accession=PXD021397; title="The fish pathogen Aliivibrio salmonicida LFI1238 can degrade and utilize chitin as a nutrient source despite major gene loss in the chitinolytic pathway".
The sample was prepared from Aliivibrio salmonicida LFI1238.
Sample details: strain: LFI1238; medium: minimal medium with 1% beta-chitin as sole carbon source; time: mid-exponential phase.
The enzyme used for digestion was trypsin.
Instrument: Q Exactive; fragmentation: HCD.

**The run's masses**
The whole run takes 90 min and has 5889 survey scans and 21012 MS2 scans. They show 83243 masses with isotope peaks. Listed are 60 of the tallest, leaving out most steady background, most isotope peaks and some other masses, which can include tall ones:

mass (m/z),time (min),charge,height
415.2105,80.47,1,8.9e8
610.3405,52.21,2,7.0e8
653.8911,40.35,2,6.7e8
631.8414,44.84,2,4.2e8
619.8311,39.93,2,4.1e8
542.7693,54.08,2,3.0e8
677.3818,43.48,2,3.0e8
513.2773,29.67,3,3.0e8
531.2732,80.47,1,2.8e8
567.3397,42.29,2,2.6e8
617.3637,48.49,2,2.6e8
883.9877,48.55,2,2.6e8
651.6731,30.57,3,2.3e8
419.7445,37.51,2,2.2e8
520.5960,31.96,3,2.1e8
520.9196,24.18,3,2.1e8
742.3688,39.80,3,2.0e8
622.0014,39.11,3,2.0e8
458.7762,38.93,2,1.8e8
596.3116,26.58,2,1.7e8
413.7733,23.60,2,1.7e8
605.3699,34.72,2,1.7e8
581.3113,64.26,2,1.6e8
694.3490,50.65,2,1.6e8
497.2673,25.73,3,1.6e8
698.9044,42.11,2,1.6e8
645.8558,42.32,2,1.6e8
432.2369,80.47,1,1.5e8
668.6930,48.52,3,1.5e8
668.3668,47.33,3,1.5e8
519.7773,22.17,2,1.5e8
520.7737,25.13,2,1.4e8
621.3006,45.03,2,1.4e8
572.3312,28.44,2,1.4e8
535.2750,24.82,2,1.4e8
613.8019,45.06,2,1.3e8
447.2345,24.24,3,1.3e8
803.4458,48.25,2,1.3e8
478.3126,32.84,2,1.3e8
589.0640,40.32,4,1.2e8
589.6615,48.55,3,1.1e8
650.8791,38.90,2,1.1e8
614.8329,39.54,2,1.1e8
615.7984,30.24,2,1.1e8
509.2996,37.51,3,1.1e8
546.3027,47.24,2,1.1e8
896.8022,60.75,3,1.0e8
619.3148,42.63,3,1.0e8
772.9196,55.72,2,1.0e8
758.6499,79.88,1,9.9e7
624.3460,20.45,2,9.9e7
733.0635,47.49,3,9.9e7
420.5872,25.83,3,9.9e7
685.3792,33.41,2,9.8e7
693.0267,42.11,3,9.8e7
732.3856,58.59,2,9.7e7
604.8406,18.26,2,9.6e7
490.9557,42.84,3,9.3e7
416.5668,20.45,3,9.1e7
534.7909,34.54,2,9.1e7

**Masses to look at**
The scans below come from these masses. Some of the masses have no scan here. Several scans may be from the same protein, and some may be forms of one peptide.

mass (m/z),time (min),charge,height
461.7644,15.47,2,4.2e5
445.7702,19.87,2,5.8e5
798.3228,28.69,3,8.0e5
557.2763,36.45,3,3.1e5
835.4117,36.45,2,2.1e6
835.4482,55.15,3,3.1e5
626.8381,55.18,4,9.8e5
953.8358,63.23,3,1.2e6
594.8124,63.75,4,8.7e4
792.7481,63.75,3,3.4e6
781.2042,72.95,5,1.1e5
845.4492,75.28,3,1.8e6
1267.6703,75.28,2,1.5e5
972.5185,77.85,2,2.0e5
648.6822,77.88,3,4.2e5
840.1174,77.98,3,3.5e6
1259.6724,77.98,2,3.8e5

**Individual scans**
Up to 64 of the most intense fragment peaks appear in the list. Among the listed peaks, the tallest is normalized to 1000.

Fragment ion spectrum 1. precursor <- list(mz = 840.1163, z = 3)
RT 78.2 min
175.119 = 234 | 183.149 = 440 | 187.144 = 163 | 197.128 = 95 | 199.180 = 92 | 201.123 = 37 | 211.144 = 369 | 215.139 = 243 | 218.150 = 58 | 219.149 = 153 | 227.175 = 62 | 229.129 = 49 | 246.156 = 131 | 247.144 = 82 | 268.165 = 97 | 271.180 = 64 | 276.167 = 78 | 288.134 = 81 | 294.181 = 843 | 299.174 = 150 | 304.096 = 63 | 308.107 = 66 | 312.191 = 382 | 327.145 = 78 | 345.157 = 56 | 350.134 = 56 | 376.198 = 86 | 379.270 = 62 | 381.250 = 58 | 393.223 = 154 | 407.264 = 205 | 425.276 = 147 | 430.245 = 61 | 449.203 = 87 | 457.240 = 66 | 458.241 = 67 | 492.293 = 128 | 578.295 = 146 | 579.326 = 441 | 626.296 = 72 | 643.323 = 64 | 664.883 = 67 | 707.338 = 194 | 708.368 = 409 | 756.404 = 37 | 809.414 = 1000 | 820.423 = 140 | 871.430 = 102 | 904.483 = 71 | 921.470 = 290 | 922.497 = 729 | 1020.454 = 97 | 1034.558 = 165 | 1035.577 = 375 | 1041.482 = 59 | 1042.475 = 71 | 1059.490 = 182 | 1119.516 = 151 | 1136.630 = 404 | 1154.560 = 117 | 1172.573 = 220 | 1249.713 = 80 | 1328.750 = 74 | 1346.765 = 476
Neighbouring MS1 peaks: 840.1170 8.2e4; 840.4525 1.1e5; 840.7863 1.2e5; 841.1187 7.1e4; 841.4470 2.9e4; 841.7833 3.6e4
Peptide matches:
1. WTGINALDMGIPLTLITESVFAR: 99%
Protein: 6-phosphogluconate dehydrogenase, decarboxylating (gnd, B6ERV5)
Annotation:
* 175.119 = y1
* 183.149 = internal IP-CO
* 187.144 = internal LT-CO
* 197.128 = internal LT-H2O
* 199.180 = internal LI-CO
* 211.144 = internal IP
* 215.139 = internal LT
* 219.149 = internal VF-CO
* 227.175 = internal LI
* 229.129 = y2-NH3
* 246.156 = y2
* 247.144 = internal VF
* 268.165 = internal GIP
* 288.134 = b2
* 294.181 = internal PLT-H2O
* 304.096 = internal DMG
* 312.191 = internal PLT
* 327.145 = b3-H2O
* 345.157 = b3
* 376.198 = y3-NH3
* 381.250 = internal GIPL
* 393.223 = y3
* 425.276 = internal IPLT
* 430.245 = a4
* 458.241 = b4
* 492.293 = y4
* 579.326 = y5
* 626.296 = b6-NH3
* 643.323 = b6
* 664.883 = y12-H2O²⁺
* 708.368 = y6
* 756.404 = b7
* 809.414 = y7
* 871.430 = b8
* 904.483 = y8-H2O
* 922.497 = y8
* 1035.577 = y9
* 1041.482 = b10-H2O
* 1042.475 = b10-NH3
* 1059.490 = b10
* 1136.630 = y10
* 1154.560 = b11-H2O
* 1172.573 = b11
* 1249.713 = y11
* 1328.750 = y12-H2O
* 1346.765 = y12

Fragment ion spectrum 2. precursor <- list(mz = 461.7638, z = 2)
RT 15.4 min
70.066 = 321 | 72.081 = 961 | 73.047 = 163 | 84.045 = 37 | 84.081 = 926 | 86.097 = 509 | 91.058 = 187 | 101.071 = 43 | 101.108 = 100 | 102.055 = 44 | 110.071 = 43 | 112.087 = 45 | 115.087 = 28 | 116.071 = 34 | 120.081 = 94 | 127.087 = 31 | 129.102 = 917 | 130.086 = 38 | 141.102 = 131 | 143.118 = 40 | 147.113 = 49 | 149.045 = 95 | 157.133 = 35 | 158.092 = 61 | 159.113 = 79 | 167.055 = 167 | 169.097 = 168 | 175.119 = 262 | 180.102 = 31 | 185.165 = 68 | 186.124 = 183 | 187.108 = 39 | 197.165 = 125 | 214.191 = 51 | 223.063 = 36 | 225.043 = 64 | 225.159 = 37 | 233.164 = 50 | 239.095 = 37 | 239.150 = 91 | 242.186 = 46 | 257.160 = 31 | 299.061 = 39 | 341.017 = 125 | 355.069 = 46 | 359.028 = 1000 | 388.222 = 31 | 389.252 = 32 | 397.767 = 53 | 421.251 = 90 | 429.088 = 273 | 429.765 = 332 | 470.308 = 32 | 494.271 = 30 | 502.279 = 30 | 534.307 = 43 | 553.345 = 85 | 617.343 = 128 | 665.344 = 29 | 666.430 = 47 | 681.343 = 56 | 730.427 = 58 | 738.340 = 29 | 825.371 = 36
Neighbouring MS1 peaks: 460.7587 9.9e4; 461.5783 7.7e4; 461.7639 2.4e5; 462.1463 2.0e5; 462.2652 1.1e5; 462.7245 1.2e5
Peptide matches:
1. KIM(ox)LM(ox)VR: 99%
Protein: 6-phosphogluconate dehydrogenase, decarboxylating (gnd, B6ERV5)
Annotation:
* 72.081 = Imm-V
* 84.081 = Imm-K-NH3
* 86.097 = Imm-L/I
* 101.108 = a1
* 112.087 = Imm-R-NH3
* 158.092 = y1-NH3
* 175.119 = y1
* 214.191 = a2
* 225.159 = b2-NH3
* 242.186 = b2
* 257.160 = y2-NH3
* 429.765 = p-CH4SO²⁺
* 470.308 = y4-CH4SO
* 534.307 = y4
* 617.343 = y5-CH4SO
* 681.343 = y5
* 730.427 = y6-CH4SO

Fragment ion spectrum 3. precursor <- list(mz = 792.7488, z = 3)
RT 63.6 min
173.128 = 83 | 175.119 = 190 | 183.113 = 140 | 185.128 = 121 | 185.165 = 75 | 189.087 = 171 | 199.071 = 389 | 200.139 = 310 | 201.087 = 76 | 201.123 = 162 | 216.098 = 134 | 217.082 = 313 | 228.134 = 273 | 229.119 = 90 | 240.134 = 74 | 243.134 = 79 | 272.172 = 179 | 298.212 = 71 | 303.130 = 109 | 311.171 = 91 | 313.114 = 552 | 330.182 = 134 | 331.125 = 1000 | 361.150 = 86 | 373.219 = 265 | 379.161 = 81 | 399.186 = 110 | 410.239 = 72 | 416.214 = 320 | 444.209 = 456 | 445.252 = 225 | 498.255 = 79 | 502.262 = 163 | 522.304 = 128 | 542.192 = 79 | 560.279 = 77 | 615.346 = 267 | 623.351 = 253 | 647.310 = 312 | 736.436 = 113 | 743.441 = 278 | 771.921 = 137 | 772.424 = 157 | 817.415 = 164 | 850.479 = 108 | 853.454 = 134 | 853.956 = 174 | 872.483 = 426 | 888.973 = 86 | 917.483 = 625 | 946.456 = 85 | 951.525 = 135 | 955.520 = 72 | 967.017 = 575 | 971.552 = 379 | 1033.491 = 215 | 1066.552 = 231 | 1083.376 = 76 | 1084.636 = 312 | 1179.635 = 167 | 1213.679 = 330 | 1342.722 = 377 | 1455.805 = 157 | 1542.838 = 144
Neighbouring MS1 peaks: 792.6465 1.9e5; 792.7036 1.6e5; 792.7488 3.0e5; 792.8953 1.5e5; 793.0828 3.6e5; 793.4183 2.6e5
Peptide matches:
1. DTNIVGAYSLEELVEKLETPR: 99%
Protein: 6-phosphogluconate dehydrogenase, decarboxylating (gnd, B6ERV5)
Annotation:
* 175.119 = y1
* 189.087 = a2
* 199.071 = b2-H2O
* 200.139 = internal NI-CO
* 216.098 = internal TN
* 217.082 = b2
* 228.134 = internal NI
* 229.119 = internal VE
* 243.134 = internal LE
* 272.172 = y2
* 303.130 = a3
* 313.114 = b3-H2O
* 331.125 = b3
* 373.219 = y3
* 379.161 = internal GAYS
* 416.214 = a4
* 444.209 = b4
* 502.262 = y4
* 615.346 = y5
* 743.441 = y6
* 771.921 = y13²⁺
* 772.424 = y13²⁺+i
* 853.454 = y14²⁺
* 853.956 = y14²⁺+i
* 872.483 = y7
* 888.973 = y15²⁺
* 917.483 = y16²⁺
* 967.017 = y17²⁺
* 971.552 = y8
* 1084.636 = y9
* 1213.679 = y10
* 1342.722 = y11
* 1455.805 = y12
* 1542.838 = y13
Looks chimeric with: VTFLGAGSAGC(cam)GIAEAIIAQM(ox)VSEGISDAQAR/4 at m/z 792.40, with b2 201.123, y4 445.252, y5 560.279, y6 647.310, y8 817.415, y9 946.456, y10 1033.491

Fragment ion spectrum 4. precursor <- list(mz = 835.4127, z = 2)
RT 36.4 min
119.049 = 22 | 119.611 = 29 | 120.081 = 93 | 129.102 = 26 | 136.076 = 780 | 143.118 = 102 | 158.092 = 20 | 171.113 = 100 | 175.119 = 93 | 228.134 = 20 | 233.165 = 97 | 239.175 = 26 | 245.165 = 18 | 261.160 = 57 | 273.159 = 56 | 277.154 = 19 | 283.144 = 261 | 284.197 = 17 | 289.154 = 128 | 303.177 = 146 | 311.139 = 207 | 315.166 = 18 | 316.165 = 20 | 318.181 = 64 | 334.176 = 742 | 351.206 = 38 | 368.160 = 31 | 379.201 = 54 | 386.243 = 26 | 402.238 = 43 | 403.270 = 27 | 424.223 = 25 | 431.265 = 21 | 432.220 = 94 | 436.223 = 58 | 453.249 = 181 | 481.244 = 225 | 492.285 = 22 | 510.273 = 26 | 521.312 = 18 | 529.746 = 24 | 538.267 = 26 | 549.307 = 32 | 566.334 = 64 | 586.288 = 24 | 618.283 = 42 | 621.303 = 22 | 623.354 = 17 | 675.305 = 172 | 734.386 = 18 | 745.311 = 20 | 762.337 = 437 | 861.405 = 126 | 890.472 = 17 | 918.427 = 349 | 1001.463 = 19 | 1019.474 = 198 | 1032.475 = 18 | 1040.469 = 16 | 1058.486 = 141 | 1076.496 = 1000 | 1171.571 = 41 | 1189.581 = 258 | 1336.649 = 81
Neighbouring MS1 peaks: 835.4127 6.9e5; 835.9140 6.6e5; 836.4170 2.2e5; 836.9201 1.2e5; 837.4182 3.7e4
Peptide matches:
1. GIYFIGTGVSGGEEGAR: 99%
Protein: 6-phosphogluconate dehydrogenase, decarboxylating (gnd, B6ERV5)
Annotation:
* 120.081 = Imm-F
* 136.076 = Imm-Y
* 143.118 = a2
* 158.092 = y1-NH3
* 171.113 = b2
* 175.119 = y1
* 233.165 = internal FI-CO
* 261.160 = internal FI
* 277.154 = internal IY
* 283.144 = internal YF-CO
* 303.177 = y3
* 311.139 = internal YF
* 315.166 = internal GTGV
* 316.165 = b3-H2O
* 318.181 = internal FIG
* 334.176 = b3
* 424.223 = internal IYF
* 432.220 = y4
* 453.249 = a4
* 481.244 = b4
* 529.746 = y12-H2O²⁺
* 586.288 = y13-H2O²⁺
* 618.283 = y6
* 675.305 = y7
* 734.386 = b7-H2O
* 745.311 = y8-NH3
* 762.337 = y8
* 861.405 = y9
* 890.472 = b9-H2O
* 918.427 = y10
* 1001.463 = y11-H2O
* 1019.474 = y11
* 1058.486 = y12-H2O
* 1076.496 = y12
* 1171.571 = y13-H2O
* 1189.581 = y13
* 1336.649 = y14

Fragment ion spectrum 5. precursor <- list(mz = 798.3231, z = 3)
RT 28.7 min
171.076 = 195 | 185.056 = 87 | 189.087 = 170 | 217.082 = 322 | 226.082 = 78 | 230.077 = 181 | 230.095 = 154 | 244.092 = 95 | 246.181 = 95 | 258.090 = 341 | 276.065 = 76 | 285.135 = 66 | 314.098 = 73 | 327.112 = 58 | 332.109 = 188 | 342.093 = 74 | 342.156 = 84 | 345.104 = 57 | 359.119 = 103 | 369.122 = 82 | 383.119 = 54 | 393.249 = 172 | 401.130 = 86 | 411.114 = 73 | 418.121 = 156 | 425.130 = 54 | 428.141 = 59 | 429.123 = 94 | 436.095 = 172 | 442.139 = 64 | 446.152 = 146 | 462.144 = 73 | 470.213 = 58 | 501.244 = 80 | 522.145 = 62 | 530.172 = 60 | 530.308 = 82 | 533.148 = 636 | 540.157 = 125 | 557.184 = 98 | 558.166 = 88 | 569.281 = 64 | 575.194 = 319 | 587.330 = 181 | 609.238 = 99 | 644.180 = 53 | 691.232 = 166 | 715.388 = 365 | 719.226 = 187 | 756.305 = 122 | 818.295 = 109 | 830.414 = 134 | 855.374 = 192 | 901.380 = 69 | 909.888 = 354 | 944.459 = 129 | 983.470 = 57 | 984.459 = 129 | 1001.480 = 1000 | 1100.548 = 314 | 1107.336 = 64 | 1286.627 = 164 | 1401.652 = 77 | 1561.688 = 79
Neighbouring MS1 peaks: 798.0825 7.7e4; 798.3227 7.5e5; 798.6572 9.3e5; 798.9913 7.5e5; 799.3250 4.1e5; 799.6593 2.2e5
Peptide matches:
1. TDDNEPC(cam)C(cam)DWVGNDGAGHFVK: 99%
Protein: 6-phosphogluconate dehydrogenase, decarboxylating (gnd, B6ERV5)
Annotation:
* 189.087 = a2
* 217.082 = b2
* 226.082 = internal NE-H2O
* 230.077 = internal DN
* 230.095 = internal PC(cam)-CO
* 244.092 = internal NE
* 246.181 = y2
* 258.090 = internal PC(cam)
* 276.065 = internal C(cam)D
* 285.135 = internal HF
* 314.098 = b3-H2O
* 332.109 = b3
* 342.156 = internal GHF
* 345.104 = internal DDN
* 359.119 = internal DNE
* 393.249 = y3
* 418.121 = internal PC(cam)C(cam)
* 428.141 = b4-H2O
* 429.123 = b4-NH3
* 436.095 = internal C(cam)C(cam)D
* 446.152 = b4
* 462.144 = internal C(cam)DW
* 501.244 = y10²⁺
* 530.308 = y4
* 533.148 = internal PC(cam)C(cam)D
* 557.184 = b5-H2O
* 558.166 = b5-NH3
* 575.194 = b5
* 587.330 = y5
* 715.388 = y7
* 719.226 = internal PC(cam)C(cam)DW
* 818.295 = internal PC(cam)C(cam)DWV
* 830.414 = y8
* 901.380 = y16-NH3²⁺
* 909.888 = y16²⁺
* 944.459 = y9
* 983.470 = y10-H2O
* 984.459 = y10-NH3
* 1001.480 = y10
* 1100.548 = y11
* 1107.336 = b9
* 1286.627 = y12
* 1401.652 = y13
* 1561.688 = y14

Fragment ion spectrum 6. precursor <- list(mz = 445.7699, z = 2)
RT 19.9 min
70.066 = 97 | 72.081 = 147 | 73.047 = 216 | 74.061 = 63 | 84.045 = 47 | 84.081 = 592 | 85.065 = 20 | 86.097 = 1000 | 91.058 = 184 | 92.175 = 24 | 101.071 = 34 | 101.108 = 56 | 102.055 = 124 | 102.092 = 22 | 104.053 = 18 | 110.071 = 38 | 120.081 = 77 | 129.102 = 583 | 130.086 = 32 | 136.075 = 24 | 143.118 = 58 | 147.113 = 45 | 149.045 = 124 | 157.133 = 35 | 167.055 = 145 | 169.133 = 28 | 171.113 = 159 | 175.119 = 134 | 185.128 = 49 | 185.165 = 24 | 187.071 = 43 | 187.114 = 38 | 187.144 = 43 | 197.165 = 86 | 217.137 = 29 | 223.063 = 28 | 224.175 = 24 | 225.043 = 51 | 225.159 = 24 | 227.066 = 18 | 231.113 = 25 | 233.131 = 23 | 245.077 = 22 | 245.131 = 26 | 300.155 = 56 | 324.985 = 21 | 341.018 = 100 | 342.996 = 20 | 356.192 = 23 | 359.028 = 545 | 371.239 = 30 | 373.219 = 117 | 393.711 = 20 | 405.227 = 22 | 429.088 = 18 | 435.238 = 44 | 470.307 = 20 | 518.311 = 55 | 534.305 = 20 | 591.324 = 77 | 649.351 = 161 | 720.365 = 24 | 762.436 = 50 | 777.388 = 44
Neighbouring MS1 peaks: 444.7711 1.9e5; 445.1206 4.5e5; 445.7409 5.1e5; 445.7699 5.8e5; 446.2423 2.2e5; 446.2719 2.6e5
Peptide matches:
1. KIMLMVR: 99%
Protein: 6-phosphogluconate dehydrogenase, decarboxylating (gnd, B6ERV5)
Annotation:
* 72.081 = Imm-V
* 84.081 = Imm-K-NH3
* 86.097 = Imm-L/I
* 101.108 = a1
* 104.053 = Imm-M
* 175.119 = y1
* 224.175 = b2-H2O
* 225.159 = b2-NH3
* 405.227 = y3
* 518.311 = y4
* 649.351 = y5
* 762.436 = y6

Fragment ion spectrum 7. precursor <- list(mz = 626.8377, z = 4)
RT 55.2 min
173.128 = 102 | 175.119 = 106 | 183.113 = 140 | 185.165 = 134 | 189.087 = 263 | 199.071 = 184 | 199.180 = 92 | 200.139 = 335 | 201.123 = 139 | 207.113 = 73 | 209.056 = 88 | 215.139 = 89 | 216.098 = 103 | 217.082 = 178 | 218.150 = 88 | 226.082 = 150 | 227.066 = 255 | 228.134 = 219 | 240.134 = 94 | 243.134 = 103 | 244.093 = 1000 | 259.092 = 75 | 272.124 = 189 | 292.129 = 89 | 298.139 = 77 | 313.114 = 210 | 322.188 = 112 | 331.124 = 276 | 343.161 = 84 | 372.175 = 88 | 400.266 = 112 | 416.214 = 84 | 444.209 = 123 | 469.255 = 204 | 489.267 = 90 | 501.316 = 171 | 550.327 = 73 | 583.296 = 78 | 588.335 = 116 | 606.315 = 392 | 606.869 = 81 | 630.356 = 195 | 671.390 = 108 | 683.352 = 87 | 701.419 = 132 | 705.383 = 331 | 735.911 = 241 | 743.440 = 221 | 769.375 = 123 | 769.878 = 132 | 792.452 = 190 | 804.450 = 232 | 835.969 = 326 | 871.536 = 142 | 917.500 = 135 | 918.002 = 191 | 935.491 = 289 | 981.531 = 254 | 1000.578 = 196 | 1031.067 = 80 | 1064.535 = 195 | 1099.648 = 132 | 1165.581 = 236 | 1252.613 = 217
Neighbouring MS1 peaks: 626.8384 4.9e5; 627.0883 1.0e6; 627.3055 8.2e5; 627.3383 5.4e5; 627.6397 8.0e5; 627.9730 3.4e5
Compared with scan 3, the neutral mass is about 128.10 Da heavier. The peaks in common include scan 3's b2, b3 and b4. Shifted by that mass: that scan's y2 to 400.266 (y3 here), y3 to 501.316 (y4 here), y4 to 630.356 (y5 here), y5 to 743.440 (y6 here), y6 to 871.536 (y7 here).
Peptide matches:
1. DTNIVGAYSLEELVEKLETPRK: 99%
Protein: 6-phosphogluconate dehydrogenase, decarboxylating (gnd, B6ERV5)
Annotation:
* 189.087 = a2
* 199.071 = b2-H2O
* 217.082 = b2
* 228.134 = internal VGA
* 292.129 = internal GAY
* 313.114 = b3-H2O
* 331.124 = b3
* 372.175 = internal LEE
* 400.266 = y3
* 416.214 = a4
* 444.209 = b4
* 501.316 = y4
* 550.327 = y9²⁺
* 606.869 = y10²⁺
* 630.356 = y5
* 671.390 = y11²⁺
* 735.911 = y12²⁺
* 743.440 = y6
* 792.452 = y13²⁺
* 835.969 = y14²⁺
* 871.536 = y7
* 917.500 = y15²⁺
* 918.002 = y15²⁺+i
* 981.531 = y17²⁺
* 1000.578 = y8
* 1031.067 = y18²⁺
* 1099.648 = y9
Looks chimeric with: DQVGDLSTEMVVHFFR/3 at m/z 627.31, with y1 175.119, b2 244.093, y2 322.188, b3 343.161, y3 469.255, y4 606.315, y5 705.383, y6 804.450, y7 935.491, y8 1064.535, y9 1165.581, y10 1252.613

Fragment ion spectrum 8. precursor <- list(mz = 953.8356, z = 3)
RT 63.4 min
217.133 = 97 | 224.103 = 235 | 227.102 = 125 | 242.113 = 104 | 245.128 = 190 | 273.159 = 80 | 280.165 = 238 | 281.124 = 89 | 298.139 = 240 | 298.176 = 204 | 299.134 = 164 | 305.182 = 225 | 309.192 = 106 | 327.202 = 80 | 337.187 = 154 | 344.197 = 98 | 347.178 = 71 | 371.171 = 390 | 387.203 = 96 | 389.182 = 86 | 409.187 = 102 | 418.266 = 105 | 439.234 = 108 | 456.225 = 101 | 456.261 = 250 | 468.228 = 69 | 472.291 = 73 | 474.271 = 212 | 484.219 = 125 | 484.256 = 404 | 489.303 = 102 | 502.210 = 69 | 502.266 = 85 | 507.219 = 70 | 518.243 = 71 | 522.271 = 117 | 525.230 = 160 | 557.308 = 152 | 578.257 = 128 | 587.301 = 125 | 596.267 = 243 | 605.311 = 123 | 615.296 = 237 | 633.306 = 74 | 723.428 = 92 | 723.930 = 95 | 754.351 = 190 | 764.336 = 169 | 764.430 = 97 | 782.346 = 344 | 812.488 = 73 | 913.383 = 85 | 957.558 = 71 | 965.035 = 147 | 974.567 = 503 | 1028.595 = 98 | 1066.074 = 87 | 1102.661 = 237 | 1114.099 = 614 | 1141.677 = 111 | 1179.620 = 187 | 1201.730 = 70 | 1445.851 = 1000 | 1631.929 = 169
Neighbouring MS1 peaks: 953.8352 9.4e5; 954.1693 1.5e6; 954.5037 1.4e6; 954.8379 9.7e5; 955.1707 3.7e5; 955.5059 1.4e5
Peptide matches:
1. FGPSIMPGGSPEAWPFVKPIFQAISAK: 98%
Protein: 6-phosphogluconate dehydrogenase, decarboxylating (gnd, B6ERV5)
Annotation:
* 217.133 = internal PF-CO
* 224.103 = internal GPS-H2O
* 227.102 = internal PE
* 242.113 = internal GPS
* 245.128 = internal PF
* 280.165 = internal PSI-H2O
* 298.139 = internal PEA
* 298.176 = internal PSI
* 299.134 = internal PGGS
* 305.182 = y3
* 344.197 = internal PFV
* 371.171 = b4-H2O
* 389.182 = b4
* 418.266 = y4
* 472.291 = internal PFVK
* 474.271 = a5
* 484.219 = internal PEAW
* 484.256 = b5-H2O
* 489.303 = y5
* 502.266 = b5
* 525.230 = internal PGGSPE
* 557.308 = internal PIFQA
* 605.311 = a6
* 615.296 = b6-H2O
* 633.306 = b6
* 723.428 = y13²⁺
* 723.930 = y13²⁺+i
* 764.430 = y7
* 965.035 = y17²⁺
* 974.567 = y9
* 1102.661 = y10
* 1114.099 = y21²⁺
* 1179.620 = y22²⁺
* 1201.730 = y11
* 1445.851 = y13
* 1631.929 = y14

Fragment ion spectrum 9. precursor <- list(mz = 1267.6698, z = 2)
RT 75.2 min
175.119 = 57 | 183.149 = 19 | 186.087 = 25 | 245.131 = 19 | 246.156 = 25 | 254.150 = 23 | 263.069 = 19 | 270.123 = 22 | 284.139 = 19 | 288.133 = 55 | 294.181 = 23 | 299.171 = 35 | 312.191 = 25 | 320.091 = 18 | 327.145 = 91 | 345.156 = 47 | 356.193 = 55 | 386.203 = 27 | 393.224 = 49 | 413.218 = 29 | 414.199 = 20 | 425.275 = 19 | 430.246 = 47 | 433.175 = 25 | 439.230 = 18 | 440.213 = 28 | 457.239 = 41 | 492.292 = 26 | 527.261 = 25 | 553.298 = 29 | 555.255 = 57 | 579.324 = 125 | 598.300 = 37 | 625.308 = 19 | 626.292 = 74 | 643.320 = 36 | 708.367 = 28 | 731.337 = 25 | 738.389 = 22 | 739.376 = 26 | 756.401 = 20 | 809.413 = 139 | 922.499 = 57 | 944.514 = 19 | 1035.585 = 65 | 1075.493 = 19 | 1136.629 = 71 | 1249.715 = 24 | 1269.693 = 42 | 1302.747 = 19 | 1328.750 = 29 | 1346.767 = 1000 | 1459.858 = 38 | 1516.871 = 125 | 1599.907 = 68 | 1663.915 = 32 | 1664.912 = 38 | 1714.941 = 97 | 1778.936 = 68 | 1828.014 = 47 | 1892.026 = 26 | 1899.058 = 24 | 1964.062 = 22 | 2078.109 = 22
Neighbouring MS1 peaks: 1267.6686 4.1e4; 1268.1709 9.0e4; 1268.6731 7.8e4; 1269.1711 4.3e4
Against scan 1, this peptide measures about 16.00 Da heavier. Shared peaks include scan 1's y5, y6, y7, y8, y9, y10, y11 and y12. Shifted by that mass: scan 1's b10 to 1075.493.
Peptide matches:
1. WTGINALDM(ox)GIPLTLITESVFAR: 99%
Protein: 6-phosphogluconate dehydrogenase, decarboxylating (gnd, B6ERV5)
Annotation:
* 175.119 = y1
* 186.087 = internal NA
* 246.156 = y2
* 263.069 = internal DM(ox)
* 270.123 = b2-H2O
* 288.133 = b2
* 294.181 = internal PLT-H2O
* 299.171 = internal INA
* 312.191 = internal PLT
* 320.091 = internal DM(ox)G
* 327.145 = b3-H2O
* 345.156 = b3
* 356.193 = internal GINA
* 386.203 = internal TGIN
* 393.224 = y3
* 414.199 = internal NALD
* 425.275 = internal IPLT
* 433.175 = internal LDM(ox)G
* 492.292 = y4
* 555.255 = b5-NH3
* 579.324 = y5
* 625.308 = b6-H2O
* 626.292 = b6-NH3
* 643.320 = b6
* 708.367 = y6
* 738.389 = b7-H2O
* 739.376 = b7-NH3
* 756.401 = b7
* 809.413 = y7
* 922.499 = y8
* 1035.585 = y9
* 1075.493 = b10
* 1136.629 = y10
* 1249.715 = y11
* 1328.750 = y12-H2O
* 1346.767 = y12
* 1459.858 = y13
* 1516.871 = y14
* 1599.907 = y15-CH4SO
* 1663.915 = y15
* 1664.912 = y15+i
* 1714.941 = y16-CH4SO
* 1778.936 = y16
* 1828.014 = y17-CH4SO
* 1892.026 = y17
* 1899.058 = y18-CH4SO
* 2078.109 = b20-CH4SO

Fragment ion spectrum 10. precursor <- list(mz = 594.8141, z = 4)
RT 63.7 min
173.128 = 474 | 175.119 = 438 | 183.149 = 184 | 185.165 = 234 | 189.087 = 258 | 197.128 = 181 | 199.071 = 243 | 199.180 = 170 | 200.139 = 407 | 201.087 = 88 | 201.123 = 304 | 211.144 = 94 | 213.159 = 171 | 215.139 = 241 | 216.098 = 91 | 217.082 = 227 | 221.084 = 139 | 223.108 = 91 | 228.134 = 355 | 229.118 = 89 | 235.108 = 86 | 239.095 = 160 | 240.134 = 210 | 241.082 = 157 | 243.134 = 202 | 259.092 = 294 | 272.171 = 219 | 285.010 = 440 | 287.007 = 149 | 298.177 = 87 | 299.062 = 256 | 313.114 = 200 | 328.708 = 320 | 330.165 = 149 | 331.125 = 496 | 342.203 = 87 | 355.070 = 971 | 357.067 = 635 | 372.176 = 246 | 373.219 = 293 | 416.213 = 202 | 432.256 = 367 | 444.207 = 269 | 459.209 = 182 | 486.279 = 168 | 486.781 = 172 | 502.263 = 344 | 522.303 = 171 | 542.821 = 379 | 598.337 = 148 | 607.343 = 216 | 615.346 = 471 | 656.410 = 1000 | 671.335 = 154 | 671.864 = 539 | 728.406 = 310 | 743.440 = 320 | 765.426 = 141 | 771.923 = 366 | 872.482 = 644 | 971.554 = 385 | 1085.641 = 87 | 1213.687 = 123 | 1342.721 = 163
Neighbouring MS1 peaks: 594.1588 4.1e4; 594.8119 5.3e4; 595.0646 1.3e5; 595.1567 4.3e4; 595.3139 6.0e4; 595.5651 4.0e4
Same neutral mass as scan 3, at another charge and at about the same time. Recurring here: scan 3's y4, y5, y6, y7, y8, y10, y11 and y13²⁺.
Peptide matches:
1. DTNIVGAYSLEELVEKLETPR: 99%
Protein: 6-phosphogluconate dehydrogenase, decarboxylating (gnd, B6ERV5)
Annotation:
* 173.128 = internal SL-CO
* 175.119 = y1
* 185.165 = internal IV-CO
* 189.087 = a2
* 199.071 = b2-H2O
* 200.139 = internal NI-CO
* 201.123 = internal SL
* 213.159 = internal IV
* 215.139 = internal LE-CO
* 216.098 = internal TN
* 217.082 = b2
* 228.134 = internal NI
* 229.118 = internal VE
* 235.108 = internal AY
* 241.082 = internal EE-H2O
* 243.134 = internal LE
* 259.092 = internal EE
* 272.171 = y2
* 313.114 = b3-H2O
* 330.165 = internal SLE
* 331.125 = b3
* 342.203 = internal ELV
* 372.176 = internal LEE
* 373.219 = y3
* 416.213 = a4
* 444.207 = b4
* 459.209 = internal SLEE
* 486.279 = y8²⁺
* 486.781 = y8²⁺+i
* 502.263 = y4
* 542.821 = y9²⁺
* 598.337 = y10-H2O²⁺
* 607.343 = y10²⁺
* 615.346 = y5
* 671.335 = b7
* 671.864 = y11²⁺
* 728.406 = y12²⁺
* 743.440 = y6
* 771.923 = y13²⁺
* 872.482 = y7
* 971.554 = y8
* 1213.687 = y10
* 1342.721 = y11

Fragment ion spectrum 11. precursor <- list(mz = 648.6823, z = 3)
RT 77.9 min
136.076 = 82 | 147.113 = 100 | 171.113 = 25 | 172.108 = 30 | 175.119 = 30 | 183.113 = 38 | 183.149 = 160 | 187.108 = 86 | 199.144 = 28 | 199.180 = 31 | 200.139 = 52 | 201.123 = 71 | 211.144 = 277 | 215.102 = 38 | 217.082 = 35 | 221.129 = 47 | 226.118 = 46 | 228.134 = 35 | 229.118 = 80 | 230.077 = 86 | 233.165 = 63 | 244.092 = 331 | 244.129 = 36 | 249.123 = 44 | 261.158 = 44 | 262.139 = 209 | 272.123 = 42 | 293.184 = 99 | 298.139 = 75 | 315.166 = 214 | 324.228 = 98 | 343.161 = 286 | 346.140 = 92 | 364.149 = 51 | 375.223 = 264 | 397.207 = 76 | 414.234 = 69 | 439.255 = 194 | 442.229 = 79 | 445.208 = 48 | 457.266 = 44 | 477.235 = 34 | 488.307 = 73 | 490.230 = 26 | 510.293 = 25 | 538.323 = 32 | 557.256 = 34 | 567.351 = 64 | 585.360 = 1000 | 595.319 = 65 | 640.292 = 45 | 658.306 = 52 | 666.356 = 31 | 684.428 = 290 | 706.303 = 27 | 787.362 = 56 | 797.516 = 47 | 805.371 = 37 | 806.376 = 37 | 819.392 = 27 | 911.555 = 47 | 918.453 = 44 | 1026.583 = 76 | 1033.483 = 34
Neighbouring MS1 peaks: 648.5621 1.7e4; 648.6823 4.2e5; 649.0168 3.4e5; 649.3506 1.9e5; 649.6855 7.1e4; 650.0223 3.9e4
Peptide matches:
1. AGDVVDTFIDNLVPLLDK: 99%
Protein: 6-phosphogluconate dehydrogenase, decarboxylating (gnd, B6ERV5)
Annotation:
* 147.113 = y1
* 183.149 = internal PL-CO
* 187.108 = internal DV-CO
* 199.144 = internal VV
* 200.139 = internal NL-CO
* 201.123 = internal ID-CO
* 211.144 = internal PL
* 215.102 = internal DV
* 217.082 = internal DT
* 221.129 = internal TF-CO
* 228.134 = internal NL
* 229.118 = internal ID
* 230.077 = internal DN
* 233.165 = internal FI-CO
* 244.092 = b3
* 244.129 = y2-H2O
* 249.123 = internal TF
* 261.158 = internal FI
* 262.139 = y2
* 272.123 = internal GDV
* 293.184 = y5²⁺
* 315.166 = a4
* 324.228 = internal PLL
* 343.161 = b4
* 346.140 = internal DTF-H2O
* 364.149 = internal DTF
* 375.223 = y3
* 414.234 = a5
* 439.255 = internal PLLD
* 442.229 = b5
* 477.235 = internal DTFI
* 488.307 = y4
* 490.230 = internal FIDN
* 557.256 = b6
* 567.351 = y5-H2O
* 585.360 = y5
* 640.292 = b7-H2O
* 658.306 = b7
* 684.428 = y6
* 787.362 = b8-H2O
* 797.516 = y7
* 805.371 = b8
* 806.376 = b8+i
* 911.555 = y8
* 918.453 = b9
* 1026.583 = y9
* 1033.483 = b10

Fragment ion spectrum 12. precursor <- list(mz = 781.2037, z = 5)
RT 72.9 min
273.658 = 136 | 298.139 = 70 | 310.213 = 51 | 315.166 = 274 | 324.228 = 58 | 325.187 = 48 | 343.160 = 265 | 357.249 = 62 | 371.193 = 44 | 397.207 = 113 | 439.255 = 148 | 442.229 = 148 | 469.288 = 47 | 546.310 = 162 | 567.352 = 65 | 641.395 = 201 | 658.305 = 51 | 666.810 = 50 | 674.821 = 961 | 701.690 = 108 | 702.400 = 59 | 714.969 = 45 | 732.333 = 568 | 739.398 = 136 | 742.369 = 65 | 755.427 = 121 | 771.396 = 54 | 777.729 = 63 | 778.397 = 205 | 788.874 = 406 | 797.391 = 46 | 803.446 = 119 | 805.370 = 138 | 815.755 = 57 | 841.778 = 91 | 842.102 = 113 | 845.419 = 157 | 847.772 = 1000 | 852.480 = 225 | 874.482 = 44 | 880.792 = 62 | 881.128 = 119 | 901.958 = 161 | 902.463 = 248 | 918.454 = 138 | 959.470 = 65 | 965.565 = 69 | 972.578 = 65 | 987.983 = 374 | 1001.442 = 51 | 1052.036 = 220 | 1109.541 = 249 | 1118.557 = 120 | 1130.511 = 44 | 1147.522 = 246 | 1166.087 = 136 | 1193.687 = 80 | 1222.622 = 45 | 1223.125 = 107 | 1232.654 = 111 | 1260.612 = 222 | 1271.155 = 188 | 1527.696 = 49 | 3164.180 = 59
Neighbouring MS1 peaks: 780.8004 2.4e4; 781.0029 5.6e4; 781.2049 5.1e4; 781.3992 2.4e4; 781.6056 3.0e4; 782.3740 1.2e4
Peptide matches:
1. AGDVVDTFIDNLVPLLDKGDIIIDGGNTNFPDTNRR via the M+2 peak: 99%
Protein: 6-phosphogluconate dehydrogenase, decarboxylating (gnd, B6ERV5)
Annotation:
* 273.658 = y4²⁺
* 310.213 = internal LVP
* 315.166 = a4
* 324.228 = internal PLL
* 343.160 = b4
* 371.193 = internal GDVV
* 439.255 = internal PLLD
* 442.229 = b5
* 546.310 = y4
* 567.352 = internal PLLDK
* 658.305 = b7
* 674.821 = y12²⁺
* 701.690 = y19³⁺
* 732.333 = y13²⁺
* 777.729 = y21³⁺
* 788.874 = y14²⁺
* 805.370 = b8
* 845.419 = y15²⁺
* 847.772 = y23³⁺
* 880.792 = y24³⁺
* 881.128 = y24³⁺+i
* 901.958 = y16²⁺
* 902.463 = y16²⁺+i
* 918.454 = b9
* 959.470 = y17²⁺
* 987.983 = y18²⁺
* 1052.036 = y19²⁺
* 1109.541 = y20²⁺
* 1147.522 = b11
* 1166.087 = y21²⁺
* 1222.622 = y22²⁺
* 1223.125 = y22²⁺+i
* 1260.612 = b12
* 1271.155 = y23²⁺

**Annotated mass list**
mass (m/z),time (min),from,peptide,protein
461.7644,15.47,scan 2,KIM(ox)LM(ox)VR,gnd
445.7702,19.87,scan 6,KIMLMVR,gnd
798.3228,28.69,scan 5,TDDNEPC(cam)C(cam)DWVGNDGAGHFVK,gnd
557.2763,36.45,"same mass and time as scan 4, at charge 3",GIYFIGTGVSGGEEGAR,gnd
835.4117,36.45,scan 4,GIYFIGTGVSGGEEGAR,gnd
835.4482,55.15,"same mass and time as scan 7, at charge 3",DTNIVGAYSLEELVEKLETPRK,gnd
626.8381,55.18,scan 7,DTNIVGAYSLEELVEKLETPRK,gnd
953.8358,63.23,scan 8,FGPSIMPGGSPEAWPFVKPIFQAISAK,gnd
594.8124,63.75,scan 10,DTNIVGAYSLEELVEKLETPR,gnd
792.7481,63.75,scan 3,DTNIVGAYSLEELVEKLETPR,gnd
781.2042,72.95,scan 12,AGDVVDTFIDNLVPLLDKGDIIIDGGNTNFPDTNRR via the M+2 peak,gnd
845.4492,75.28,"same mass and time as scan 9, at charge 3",WTGINALDM(ox)GIPLTLITESVFAR,gnd
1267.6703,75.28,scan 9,WTGINALDM(ox)GIPLTLITESVFAR,gnd
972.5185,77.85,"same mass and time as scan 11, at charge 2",AGDVVDTFIDNLVPLLDK,gnd
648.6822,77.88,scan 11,AGDVVDTFIDNLVPLLDK,gnd
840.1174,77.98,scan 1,WTGINALDMGIPLTLITESVFAR,gnd
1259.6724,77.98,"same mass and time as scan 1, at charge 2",WTGINALDMGIPLTLITESVFAR,gnd

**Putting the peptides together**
- Scans 1, 2, 3, 4, 5, 6, 7, 8, 9, 10, 11 and 12: 9 peptides of 6-phosphogluconate dehydrogenase, decarboxylating (gnd, B6ERV5). These scans cover residues 48-111, 119-183 and 265-287 of its 482 residues.